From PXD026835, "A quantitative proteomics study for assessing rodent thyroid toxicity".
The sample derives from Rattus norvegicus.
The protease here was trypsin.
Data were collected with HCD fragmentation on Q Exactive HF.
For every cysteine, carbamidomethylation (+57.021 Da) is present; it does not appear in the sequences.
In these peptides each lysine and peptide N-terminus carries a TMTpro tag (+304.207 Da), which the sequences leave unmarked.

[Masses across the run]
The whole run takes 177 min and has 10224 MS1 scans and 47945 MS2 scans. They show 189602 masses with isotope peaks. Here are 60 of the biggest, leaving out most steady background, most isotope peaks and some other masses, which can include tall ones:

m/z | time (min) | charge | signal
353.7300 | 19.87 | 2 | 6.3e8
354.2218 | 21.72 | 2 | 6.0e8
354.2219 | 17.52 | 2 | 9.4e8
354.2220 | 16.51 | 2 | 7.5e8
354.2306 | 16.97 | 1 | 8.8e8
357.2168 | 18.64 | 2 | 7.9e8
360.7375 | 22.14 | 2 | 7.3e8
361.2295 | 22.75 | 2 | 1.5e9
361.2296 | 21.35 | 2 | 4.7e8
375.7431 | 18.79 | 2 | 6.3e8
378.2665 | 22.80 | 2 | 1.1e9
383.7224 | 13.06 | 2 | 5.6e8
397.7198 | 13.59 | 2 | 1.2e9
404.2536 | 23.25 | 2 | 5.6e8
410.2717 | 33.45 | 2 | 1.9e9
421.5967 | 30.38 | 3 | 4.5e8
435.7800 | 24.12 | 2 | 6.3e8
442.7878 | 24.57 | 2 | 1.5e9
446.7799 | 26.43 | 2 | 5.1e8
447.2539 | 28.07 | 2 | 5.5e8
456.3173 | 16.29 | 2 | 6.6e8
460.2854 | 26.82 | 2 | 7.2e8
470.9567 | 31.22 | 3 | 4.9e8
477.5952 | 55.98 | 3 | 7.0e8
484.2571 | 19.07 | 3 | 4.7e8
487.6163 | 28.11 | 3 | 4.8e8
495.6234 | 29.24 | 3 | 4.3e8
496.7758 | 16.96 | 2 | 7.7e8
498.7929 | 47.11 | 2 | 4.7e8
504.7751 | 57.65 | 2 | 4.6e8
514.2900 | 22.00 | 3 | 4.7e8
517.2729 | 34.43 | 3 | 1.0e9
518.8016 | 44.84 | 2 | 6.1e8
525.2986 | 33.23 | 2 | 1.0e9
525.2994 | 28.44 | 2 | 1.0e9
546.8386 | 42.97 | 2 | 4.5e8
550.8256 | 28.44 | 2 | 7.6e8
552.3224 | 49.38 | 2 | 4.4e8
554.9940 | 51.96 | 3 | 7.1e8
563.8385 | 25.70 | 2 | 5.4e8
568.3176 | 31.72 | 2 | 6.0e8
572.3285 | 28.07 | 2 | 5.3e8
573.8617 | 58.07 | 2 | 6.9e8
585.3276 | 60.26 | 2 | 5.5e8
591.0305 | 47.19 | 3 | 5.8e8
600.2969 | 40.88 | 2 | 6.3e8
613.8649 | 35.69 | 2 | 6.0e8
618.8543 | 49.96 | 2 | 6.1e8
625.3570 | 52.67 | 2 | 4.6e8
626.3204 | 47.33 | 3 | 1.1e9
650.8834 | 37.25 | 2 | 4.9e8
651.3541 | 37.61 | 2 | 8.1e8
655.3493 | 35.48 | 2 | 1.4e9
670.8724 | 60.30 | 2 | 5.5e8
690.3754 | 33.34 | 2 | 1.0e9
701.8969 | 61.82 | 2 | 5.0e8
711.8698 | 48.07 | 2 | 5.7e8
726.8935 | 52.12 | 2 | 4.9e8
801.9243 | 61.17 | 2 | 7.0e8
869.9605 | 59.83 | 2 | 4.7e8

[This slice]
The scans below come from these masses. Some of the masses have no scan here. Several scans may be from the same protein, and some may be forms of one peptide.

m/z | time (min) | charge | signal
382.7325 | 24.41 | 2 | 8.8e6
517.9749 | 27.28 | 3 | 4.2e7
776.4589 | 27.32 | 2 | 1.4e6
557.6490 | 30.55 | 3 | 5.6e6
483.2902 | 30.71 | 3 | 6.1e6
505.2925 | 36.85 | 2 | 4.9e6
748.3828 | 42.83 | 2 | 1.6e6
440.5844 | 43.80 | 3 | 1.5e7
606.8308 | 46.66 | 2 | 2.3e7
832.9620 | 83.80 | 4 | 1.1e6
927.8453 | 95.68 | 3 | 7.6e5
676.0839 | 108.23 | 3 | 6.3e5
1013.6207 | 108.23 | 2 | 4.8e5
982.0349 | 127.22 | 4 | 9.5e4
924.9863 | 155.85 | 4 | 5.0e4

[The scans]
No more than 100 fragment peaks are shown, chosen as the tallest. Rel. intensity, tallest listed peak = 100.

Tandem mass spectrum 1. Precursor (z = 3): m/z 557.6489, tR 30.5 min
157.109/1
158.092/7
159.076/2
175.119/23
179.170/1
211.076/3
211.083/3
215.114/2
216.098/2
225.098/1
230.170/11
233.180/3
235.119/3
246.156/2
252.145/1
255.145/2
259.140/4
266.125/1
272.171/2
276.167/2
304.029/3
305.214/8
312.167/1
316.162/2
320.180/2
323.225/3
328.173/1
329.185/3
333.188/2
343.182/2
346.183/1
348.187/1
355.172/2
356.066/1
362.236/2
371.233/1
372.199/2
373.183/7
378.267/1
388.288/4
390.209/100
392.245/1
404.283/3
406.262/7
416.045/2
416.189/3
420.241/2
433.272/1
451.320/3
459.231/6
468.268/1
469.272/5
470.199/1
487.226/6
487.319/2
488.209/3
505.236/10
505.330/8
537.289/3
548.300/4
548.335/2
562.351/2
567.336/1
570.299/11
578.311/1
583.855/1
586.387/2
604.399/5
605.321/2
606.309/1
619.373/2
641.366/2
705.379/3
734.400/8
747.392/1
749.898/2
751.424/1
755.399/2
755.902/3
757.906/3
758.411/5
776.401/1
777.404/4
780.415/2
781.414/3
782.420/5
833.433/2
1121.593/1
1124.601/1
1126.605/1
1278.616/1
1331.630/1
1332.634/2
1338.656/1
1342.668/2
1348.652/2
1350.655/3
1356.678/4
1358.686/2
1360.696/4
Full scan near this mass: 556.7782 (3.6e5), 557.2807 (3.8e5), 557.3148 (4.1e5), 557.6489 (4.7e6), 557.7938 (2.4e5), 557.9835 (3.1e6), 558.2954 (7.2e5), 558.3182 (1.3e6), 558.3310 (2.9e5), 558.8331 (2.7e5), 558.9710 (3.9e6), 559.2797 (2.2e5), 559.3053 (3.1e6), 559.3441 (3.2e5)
Rank 1: TVGGDKN(+0.98)GGTR
Match confidence: confident
Protein: Large ribosomal subunit protein eL6 (Rpl6, P21533)
Fragment ions: 157.109 (y1-H2O); 158.092 (y1-NH3); 159.076 (internal GT); 175.119 (y1); 216.098 (internal GGT); 259.140 (y2-NH3); 276.167 (y2); 305.214 (cleaved tag); 316.162 (y3-NH3); 333.188 (y3); 372.199 (y4-H2O); 373.183 (y4-NH3); 378.267 (a1); 390.209 (y4); 406.262 (b1); 469.272 (y6 2+); 487.226 (y5-H2O); 487.319 (b2-H2O); 488.209 (y5-NH3); 505.236 (y5); 505.330 (b2); 548.335 (internal DK); 562.351 (b3); 583.855 (b6 2+); 619.373 (b4); 641.366 (b7 2+); 734.400 (b5)

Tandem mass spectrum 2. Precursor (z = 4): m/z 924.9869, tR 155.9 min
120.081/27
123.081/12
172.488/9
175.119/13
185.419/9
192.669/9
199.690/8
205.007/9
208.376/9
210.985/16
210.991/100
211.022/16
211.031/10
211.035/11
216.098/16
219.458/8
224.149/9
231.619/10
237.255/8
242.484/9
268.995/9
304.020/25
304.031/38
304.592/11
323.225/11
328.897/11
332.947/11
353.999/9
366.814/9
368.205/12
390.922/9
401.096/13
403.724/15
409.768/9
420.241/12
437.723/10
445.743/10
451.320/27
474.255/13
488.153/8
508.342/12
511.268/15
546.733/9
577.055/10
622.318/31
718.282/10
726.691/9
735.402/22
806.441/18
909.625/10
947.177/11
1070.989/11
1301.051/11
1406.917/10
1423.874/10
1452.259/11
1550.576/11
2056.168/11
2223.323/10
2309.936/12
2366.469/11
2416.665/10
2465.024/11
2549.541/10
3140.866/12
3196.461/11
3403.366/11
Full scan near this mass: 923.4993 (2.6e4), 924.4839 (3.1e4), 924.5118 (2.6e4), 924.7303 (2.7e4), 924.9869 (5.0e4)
Rank 1: unidentified

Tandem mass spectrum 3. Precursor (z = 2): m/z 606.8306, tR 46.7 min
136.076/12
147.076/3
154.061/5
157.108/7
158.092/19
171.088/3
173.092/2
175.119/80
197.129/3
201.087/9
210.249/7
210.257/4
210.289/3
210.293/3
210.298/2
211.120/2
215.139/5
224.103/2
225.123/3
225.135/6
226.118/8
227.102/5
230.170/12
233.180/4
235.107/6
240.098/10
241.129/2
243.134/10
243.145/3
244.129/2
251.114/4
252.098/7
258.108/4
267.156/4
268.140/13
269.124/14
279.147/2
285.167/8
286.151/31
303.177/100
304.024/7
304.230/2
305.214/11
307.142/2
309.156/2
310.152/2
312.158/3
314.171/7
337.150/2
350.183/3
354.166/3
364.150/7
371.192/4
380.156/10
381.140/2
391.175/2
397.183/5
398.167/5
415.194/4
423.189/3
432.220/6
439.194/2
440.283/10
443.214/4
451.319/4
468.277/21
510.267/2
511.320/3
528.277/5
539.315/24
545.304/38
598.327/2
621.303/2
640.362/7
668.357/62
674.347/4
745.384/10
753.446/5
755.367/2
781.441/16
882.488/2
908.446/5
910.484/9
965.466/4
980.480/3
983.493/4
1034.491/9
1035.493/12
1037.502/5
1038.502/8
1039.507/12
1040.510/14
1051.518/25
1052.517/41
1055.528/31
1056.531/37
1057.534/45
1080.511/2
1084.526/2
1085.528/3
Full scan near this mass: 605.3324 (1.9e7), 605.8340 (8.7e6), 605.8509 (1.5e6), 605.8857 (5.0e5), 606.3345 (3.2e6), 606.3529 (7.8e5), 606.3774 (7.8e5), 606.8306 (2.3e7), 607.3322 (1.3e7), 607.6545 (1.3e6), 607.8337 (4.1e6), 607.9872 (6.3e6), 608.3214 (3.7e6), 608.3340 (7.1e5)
Rank 1: YAELEQR
Match confidence: confident
Protein: Xylulose kinase (Xylb, Q3MIF4)
Fragment ions: 136.076 (Y immonium); 157.108 (y1-H2O); 158.092 (y1-NH3); 173.092 (internal AE-CO); 175.119 (y1); 201.087 (internal AE); 215.139 (internal EL-CO); 225.123 (internal EL-H2O); 240.098 (internal EQ-H2O); 243.134 (internal EL); 258.108 (internal EQ); 285.167 (y2-H2O); 286.151 (y2-NH3); 303.177 (y2); 305.214 (cleaved tag); 314.171 (internal AEL); 371.192 (internal LEQ); 415.194 (y3-NH3); 432.220 (y3); 440.283 (a1); 443.214 (internal AELE); 468.277 (b1); 511.320 (a2); 528.277 (y4-NH3); 539.315 (b2); 545.304 (y4); 640.362 (a3); 668.357 (b3); 674.347 (y5); 745.384 (y6); 753.446 (a4); 781.441 (b4); 882.488 (a5); 910.484 (b5)

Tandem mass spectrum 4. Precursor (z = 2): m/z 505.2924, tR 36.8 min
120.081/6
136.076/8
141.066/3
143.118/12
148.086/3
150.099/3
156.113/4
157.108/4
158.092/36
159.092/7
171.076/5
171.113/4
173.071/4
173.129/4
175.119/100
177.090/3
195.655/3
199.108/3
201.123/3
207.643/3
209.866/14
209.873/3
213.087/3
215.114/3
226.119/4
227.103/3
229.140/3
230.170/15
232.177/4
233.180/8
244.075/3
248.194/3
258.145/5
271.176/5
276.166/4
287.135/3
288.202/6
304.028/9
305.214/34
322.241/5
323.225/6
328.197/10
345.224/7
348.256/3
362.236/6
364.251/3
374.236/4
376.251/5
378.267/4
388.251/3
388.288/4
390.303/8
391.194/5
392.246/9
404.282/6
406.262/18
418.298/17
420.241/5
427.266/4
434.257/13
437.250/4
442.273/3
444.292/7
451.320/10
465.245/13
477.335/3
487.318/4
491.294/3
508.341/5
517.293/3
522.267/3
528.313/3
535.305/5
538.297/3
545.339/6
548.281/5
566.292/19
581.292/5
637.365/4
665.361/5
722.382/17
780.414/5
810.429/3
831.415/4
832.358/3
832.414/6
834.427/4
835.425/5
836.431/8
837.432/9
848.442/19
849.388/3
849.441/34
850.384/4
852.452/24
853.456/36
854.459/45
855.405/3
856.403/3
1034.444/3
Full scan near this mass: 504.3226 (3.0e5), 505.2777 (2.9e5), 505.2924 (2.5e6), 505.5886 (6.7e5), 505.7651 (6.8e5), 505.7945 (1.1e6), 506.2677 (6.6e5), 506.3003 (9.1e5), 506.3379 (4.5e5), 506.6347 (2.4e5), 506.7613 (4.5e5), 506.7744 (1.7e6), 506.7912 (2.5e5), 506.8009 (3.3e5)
Rank 1: M(+15.99)GGVGLR
Match confidence: possible
Protein: RCG62809 (rCG_62809, A6J6G3), if the peptide is right
Fragment ions: 157.108 (y1-H2O); 158.092 (y1-NH3); 175.119 (y1); 271.176 (y2-NH3); 288.202 (y2); 305.214 (cleaved tag); 328.197 (y3-NH3); 345.224 (y3); 427.266 (y4-NH3); 444.292 (y4); 538.297 (a3); 548.281 (b3-H2O); 566.292 (b3); 637.365 (a4); 665.361 (b4); 722.382 (b5)

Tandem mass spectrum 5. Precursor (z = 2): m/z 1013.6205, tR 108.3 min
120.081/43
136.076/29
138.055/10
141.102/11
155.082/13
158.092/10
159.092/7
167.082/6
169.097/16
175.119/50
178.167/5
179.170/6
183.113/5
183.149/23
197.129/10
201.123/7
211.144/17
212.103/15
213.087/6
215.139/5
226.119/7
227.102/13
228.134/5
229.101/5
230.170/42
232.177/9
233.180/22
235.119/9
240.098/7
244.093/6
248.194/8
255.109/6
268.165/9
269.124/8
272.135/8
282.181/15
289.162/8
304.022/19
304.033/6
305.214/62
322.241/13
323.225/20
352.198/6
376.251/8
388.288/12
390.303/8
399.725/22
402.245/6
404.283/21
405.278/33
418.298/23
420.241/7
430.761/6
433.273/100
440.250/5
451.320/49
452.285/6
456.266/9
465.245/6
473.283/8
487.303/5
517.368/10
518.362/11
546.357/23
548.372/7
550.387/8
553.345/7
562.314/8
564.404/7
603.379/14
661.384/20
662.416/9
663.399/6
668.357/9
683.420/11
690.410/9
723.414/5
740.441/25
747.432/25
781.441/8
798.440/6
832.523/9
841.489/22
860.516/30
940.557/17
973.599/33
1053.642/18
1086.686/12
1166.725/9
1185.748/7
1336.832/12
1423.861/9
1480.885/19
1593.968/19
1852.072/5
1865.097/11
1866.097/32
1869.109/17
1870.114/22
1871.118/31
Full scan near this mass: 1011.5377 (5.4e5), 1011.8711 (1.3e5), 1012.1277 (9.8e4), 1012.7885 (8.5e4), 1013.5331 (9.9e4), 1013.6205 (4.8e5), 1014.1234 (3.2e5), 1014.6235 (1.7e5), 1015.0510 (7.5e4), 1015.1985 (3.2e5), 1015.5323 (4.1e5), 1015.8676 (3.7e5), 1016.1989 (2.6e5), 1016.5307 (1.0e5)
Rank 1: QLGSGLLLVTGPLALNR
Match confidence: confident
Protein: Large ribosomal subunit protein eL6 (Rpl6, P21533)
Fragment ions: 158.092 (y1-NH3); 175.119 (y1); 268.165 (internal GPL); 272.135 (y2-NH3); 282.181 (internal PLA); 289.162 (y2); 305.214 (cleaved tag); 402.245 (y3); 405.278 (a1); 433.273 (b1); 473.283 (y4); 518.362 (a2); 546.357 (b2); 603.379 (b3); 662.416 (a4); 683.420 (y6); 690.410 (b4); 723.414 (y7-NH3); 740.441 (y7); 747.432 (b5); 832.523 (a6); 841.489 (y8); 860.516 (b6); 940.557 (y9); 973.599 (b7); 1053.642 (y10); 1086.686 (b8); 1166.725 (y11); 1185.748 (b9); 1336.832 (y13); 1423.861 (y14); 1480.885 (y15); 1593.968 (y16)

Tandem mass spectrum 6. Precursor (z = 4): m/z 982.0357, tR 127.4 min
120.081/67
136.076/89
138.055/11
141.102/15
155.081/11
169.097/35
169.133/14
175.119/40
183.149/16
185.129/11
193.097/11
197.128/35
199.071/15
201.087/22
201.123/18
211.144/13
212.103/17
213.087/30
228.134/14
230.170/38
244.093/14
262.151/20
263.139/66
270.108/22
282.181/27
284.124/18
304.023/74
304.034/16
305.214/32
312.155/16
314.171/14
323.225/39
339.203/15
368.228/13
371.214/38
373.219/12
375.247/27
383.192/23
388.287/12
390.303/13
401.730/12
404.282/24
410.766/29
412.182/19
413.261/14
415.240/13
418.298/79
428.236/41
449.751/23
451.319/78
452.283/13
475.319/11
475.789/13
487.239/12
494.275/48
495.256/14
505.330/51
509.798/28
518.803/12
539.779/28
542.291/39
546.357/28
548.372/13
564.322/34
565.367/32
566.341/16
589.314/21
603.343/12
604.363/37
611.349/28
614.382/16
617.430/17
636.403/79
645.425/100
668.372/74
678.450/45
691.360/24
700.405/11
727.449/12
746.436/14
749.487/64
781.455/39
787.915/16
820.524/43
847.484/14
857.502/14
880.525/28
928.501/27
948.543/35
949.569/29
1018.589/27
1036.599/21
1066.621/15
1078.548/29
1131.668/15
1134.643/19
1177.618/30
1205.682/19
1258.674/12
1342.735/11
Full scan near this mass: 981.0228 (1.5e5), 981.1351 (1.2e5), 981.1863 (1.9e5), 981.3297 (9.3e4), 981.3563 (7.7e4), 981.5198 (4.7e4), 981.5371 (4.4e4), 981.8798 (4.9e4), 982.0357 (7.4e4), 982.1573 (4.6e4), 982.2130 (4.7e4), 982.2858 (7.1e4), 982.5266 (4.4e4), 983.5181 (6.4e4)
Rank 1: no peptide assigned

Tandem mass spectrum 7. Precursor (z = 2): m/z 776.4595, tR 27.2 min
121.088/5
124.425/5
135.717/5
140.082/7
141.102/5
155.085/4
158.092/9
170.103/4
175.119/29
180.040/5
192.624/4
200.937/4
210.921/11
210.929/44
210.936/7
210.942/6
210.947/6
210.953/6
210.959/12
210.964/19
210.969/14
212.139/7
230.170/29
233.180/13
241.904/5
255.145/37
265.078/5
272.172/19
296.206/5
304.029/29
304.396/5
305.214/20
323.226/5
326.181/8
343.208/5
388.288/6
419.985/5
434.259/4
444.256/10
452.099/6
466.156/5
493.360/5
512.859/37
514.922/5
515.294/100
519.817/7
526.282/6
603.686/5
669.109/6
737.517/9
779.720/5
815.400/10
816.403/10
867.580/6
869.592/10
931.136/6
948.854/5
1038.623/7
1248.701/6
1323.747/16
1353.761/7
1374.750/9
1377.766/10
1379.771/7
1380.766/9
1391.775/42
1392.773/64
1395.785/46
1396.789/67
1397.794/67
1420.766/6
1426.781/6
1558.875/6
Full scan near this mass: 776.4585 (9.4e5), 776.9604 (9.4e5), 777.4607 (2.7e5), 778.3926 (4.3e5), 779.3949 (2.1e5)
Rank 1: KAGGDATAPR
Match confidence: confident
Protein: Large ribosomal subunit protein eL6 (Rpl6, P21533)
Fragment ions: 158.092 (y1-NH3); 175.119 (y1); 255.145 (y2-NH3); 272.172 (y2); 305.214 (cleaved tag); 326.181 (y3-NH3); 343.208 (y3); 444.256 (y4); 515.294 (y5); 737.517 (b1); 815.400 (y9)

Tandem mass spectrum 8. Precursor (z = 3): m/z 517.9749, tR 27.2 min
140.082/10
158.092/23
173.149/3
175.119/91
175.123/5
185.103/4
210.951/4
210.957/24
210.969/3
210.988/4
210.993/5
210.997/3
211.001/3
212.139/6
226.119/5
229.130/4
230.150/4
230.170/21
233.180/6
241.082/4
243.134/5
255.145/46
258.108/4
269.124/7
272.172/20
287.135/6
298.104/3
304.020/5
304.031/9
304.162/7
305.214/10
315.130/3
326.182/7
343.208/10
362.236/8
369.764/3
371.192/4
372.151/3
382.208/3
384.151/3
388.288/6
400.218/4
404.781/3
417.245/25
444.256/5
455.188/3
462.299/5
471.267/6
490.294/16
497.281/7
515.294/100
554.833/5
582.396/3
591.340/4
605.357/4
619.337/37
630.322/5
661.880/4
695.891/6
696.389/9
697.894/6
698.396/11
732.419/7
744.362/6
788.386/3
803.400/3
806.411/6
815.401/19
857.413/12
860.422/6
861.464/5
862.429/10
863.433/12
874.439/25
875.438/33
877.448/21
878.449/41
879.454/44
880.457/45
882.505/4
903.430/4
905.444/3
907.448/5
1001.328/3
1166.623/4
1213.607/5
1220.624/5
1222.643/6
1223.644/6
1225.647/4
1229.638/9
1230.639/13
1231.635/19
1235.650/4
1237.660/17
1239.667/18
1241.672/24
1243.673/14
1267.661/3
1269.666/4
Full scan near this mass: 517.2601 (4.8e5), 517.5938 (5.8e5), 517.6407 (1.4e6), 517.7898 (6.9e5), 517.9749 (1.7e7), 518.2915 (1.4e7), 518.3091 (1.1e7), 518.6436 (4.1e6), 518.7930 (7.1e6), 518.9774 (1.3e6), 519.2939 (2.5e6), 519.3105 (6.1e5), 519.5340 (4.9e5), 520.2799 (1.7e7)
The same neutral mass as scan 7, at another charge and at about the same time. Recurring here: that scan's y1, y2, y3, y4, y5 and y9.
Rank 1: KAGGDATAPR
Match confidence: confident
Protein: Large ribosomal subunit protein eL6 (Rpl6, P21533)
Fragment ions: 158.092 (y1-NH3); 175.119 (y1); 255.145 (y2-NH3); 272.172 (y2); 305.214 (cleaved tag); 326.182 (y3-NH3); 343.208 (y3); 404.781 (b2 2+); 444.256 (y4); 497.281 (y5-H2O); 515.294 (y5); 554.833 (b6 2+); 605.357 (b7 2+); 630.322 (y6); 744.362 (y8); 815.401 (y9)

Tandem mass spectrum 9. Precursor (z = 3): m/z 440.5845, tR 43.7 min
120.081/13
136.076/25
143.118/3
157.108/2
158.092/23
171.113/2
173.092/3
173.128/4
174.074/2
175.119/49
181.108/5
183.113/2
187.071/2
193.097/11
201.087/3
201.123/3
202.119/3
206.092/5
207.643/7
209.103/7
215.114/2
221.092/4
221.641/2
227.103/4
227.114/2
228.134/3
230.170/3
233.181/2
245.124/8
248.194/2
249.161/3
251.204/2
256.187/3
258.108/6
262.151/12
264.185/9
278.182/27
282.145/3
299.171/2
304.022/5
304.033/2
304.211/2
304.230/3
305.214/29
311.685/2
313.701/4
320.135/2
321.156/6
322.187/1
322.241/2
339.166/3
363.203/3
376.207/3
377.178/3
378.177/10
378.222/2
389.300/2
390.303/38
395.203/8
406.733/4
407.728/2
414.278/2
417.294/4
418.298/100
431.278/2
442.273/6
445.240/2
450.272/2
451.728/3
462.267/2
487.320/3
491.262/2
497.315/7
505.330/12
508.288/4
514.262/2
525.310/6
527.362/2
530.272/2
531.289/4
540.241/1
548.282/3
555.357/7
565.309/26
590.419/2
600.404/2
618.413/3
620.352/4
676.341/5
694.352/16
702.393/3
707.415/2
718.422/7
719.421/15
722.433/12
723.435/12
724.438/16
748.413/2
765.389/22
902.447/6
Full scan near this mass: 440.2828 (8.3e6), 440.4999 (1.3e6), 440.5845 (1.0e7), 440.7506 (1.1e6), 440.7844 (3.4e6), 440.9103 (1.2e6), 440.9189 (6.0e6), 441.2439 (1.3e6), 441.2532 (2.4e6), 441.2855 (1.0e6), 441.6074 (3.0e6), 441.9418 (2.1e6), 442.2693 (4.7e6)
Rank 1: IHAEGLGYR
Match confidence: confident
Protein: Xylulose kinase (Xylb, Q3MIF4)
Fragment ions: 136.076 (Y immonium); 143.118 (internal GL-CO); 157.108 (y1-H2O); 158.092 (y1-NH3); 171.113 (internal GL); 173.092 (internal AE-CO); 175.119 (y1); 181.108 (internal HA-CO); 187.071 (internal EG); 193.097 (internal GY-CO); 201.087 (internal AE); 209.103 (internal HA); 221.092 (internal GY); 228.134 (internal GLG); 258.108 (internal AEG); 278.182 (b2 2+); 305.214 (cleaved tag); 313.701 (b3 2+); 321.156 (y2-NH3); 339.166 (y6-NH3 2+); 378.177 (y3-NH3); 378.222 (b4 2+); 390.303 (a1); 395.203 (y3); 406.733 (b5 2+); 418.298 (b1); 451.728 (y8 2+); 491.262 (y4-NH3); 508.288 (y4); 527.362 (a2); 548.282 (y5-NH3); 555.357 (b2); 565.309 (y5); 676.341 (y6-H2O); 694.352 (y6); 765.389 (y7); 902.447 (y8)

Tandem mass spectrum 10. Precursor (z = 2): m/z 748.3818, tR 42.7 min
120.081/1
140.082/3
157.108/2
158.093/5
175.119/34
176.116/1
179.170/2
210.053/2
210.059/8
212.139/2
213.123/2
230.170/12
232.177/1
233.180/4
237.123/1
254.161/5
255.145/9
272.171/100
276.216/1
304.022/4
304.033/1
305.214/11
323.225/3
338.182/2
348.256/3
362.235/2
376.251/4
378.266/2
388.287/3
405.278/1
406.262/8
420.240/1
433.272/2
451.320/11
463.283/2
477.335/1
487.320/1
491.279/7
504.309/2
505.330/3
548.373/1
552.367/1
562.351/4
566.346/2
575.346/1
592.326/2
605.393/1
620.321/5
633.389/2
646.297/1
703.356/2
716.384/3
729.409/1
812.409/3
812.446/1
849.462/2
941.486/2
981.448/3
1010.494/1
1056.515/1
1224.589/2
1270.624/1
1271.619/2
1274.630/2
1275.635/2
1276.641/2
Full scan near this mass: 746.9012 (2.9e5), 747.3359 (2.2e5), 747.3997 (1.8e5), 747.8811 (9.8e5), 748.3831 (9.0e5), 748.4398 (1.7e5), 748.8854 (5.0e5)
Rank 1: TVGATDCVDPR picked at isotope +1
Match confidence: confident
Protein: Alcohol dehydrogenase 1 (Adh1c, A0A0G2JW98)
Fragment ions: 157.108 (y1-H2O); 158.093 (y1-NH3); 175.119 (y1); 254.161 (y2-H2O); 255.145 (y2-NH3); 272.171 (y2); 305.214 (cleaved tag); 378.266 (a1); 406.262 (b1); 477.335 (a2); 487.320 (b2-H2O); 505.330 (b2); 562.351 (b3); 605.393 (a4); 633.389 (b4); 646.297 (y5); 849.462 (b6)

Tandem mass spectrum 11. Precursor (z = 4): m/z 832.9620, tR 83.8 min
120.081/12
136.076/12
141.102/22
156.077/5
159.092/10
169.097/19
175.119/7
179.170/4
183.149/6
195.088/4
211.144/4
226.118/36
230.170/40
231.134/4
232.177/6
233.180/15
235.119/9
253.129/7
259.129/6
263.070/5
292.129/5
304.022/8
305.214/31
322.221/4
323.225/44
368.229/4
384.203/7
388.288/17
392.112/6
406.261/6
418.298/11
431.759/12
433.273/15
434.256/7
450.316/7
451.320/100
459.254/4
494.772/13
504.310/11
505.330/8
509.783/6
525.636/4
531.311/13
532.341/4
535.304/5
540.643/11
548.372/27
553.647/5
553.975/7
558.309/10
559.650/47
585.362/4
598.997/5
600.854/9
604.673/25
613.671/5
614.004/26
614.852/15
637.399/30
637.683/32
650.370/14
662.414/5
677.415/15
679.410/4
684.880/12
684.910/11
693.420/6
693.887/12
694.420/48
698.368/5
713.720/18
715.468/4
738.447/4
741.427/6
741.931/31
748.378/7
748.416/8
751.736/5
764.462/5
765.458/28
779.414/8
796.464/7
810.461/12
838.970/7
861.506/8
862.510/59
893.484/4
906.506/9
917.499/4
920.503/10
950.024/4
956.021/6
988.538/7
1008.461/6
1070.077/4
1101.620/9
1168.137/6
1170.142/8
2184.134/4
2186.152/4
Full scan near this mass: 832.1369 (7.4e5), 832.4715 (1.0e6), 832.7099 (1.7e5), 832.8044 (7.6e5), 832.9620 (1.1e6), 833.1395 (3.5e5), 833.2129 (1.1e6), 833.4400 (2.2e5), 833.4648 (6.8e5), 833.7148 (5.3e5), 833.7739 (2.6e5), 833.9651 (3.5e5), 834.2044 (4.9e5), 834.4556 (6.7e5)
Rank 1: unidentified

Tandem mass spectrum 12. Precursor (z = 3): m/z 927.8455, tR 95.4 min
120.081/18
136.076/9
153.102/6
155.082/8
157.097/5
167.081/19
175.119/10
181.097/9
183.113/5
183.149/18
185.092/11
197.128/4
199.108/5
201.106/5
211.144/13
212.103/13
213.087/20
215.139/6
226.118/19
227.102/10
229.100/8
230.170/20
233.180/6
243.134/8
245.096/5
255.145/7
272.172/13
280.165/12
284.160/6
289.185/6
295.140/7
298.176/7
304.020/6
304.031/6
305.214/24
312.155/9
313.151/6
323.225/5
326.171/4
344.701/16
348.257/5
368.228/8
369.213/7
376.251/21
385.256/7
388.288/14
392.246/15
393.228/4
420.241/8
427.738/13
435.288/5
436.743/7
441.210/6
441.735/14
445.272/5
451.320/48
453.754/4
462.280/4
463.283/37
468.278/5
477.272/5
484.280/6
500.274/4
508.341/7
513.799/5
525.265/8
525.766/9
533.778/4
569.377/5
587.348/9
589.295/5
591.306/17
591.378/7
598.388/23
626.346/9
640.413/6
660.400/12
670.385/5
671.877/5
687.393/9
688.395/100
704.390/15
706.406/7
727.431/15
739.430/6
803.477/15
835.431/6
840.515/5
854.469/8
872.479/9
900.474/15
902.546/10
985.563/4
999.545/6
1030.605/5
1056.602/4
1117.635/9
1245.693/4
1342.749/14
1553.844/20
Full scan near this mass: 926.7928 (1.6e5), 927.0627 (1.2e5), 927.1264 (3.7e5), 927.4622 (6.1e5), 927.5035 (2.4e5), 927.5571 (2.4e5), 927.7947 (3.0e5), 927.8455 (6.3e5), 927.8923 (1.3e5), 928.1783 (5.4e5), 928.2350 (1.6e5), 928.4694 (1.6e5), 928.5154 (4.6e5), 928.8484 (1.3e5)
Rank 1: SAPQPSLAATPNPGASQVYAALLPR
Match confidence: confident
Protein: Xylulose kinase (Xylb, Q3MIF4)
Fragment ions: 136.076 (Y immonium); 175.119 (y1); 226.118 (internal PGA); 255.145 (y2-NH3); 272.172 (y2); 280.165 (internal PSL-H2O); 295.140 (internal QPS-H2O); 298.176 (internal PSL); 305.214 (cleaved tag); 313.151 (internal QPS); 368.228 (y3-NH3); 369.213 (internal PSLA); 385.256 (y3); 392.246 (b1); 435.288 (a2); 441.210 (internal PGASQ); 445.272 (b2-H2O); 463.283 (b2); 569.377 (y5); 640.413 (y6); 660.400 (a4); 670.385 (b4-H2O); 671.877 (y13 2+); 688.395 (b4); 803.477 (y7); 854.469 (b6-H2O); 872.479 (b6); 902.546 (y8); 985.563 (b7); 1030.605 (y9); 1056.602 (b8); 1117.635 (y10); 1245.693 (y12); 1342.749 (y13); 1553.844 (y15)

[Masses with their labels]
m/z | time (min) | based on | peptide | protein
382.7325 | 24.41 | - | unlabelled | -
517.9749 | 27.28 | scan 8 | KAGGDATAPR | Rpl6
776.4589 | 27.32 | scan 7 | KAGGDATAPR | Rpl6
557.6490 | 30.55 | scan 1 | TVGGDKN(+0.98)GGTR | Rpl6
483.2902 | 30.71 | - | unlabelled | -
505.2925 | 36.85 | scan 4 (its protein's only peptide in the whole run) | M(+15.99)GGVGLR (uncertain) | RCG62809 (A6J6G3), if the peptide is right (rests on one peptide)
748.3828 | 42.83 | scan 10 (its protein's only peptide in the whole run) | TVGATDCVDPR picked at isotope +1 | Adh1c (rests on one peptide)
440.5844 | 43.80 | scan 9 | IHAEGLGYR | Xylb
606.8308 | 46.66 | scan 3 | YAELEQR | Xylb
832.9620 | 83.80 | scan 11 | unlabelled | -
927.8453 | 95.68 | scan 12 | SAPQPSLAATPNPGASQVYAALLPR | Xylb
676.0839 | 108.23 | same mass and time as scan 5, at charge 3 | QLGSGLLLVTGPLALNR | Rpl6
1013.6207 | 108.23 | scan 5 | QLGSGLLLVTGPLALNR | Rpl6
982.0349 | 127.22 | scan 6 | unlabelled | -
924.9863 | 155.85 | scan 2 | unlabelled | -

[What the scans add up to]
- Scans 1, 5, 7 and 8: 3 peptides of Large ribosomal subunit protein eL6 (Rpl6, P21533). These scans cover residues 20-29, 105-115 and 177-193 of its 298 residues.
- Scans 3, 9 and 12: 3 peptides of Xylulose kinase (Xylb, Q3MIF4). These scans cover residues 421-429 and 495-526 of its 536 residues.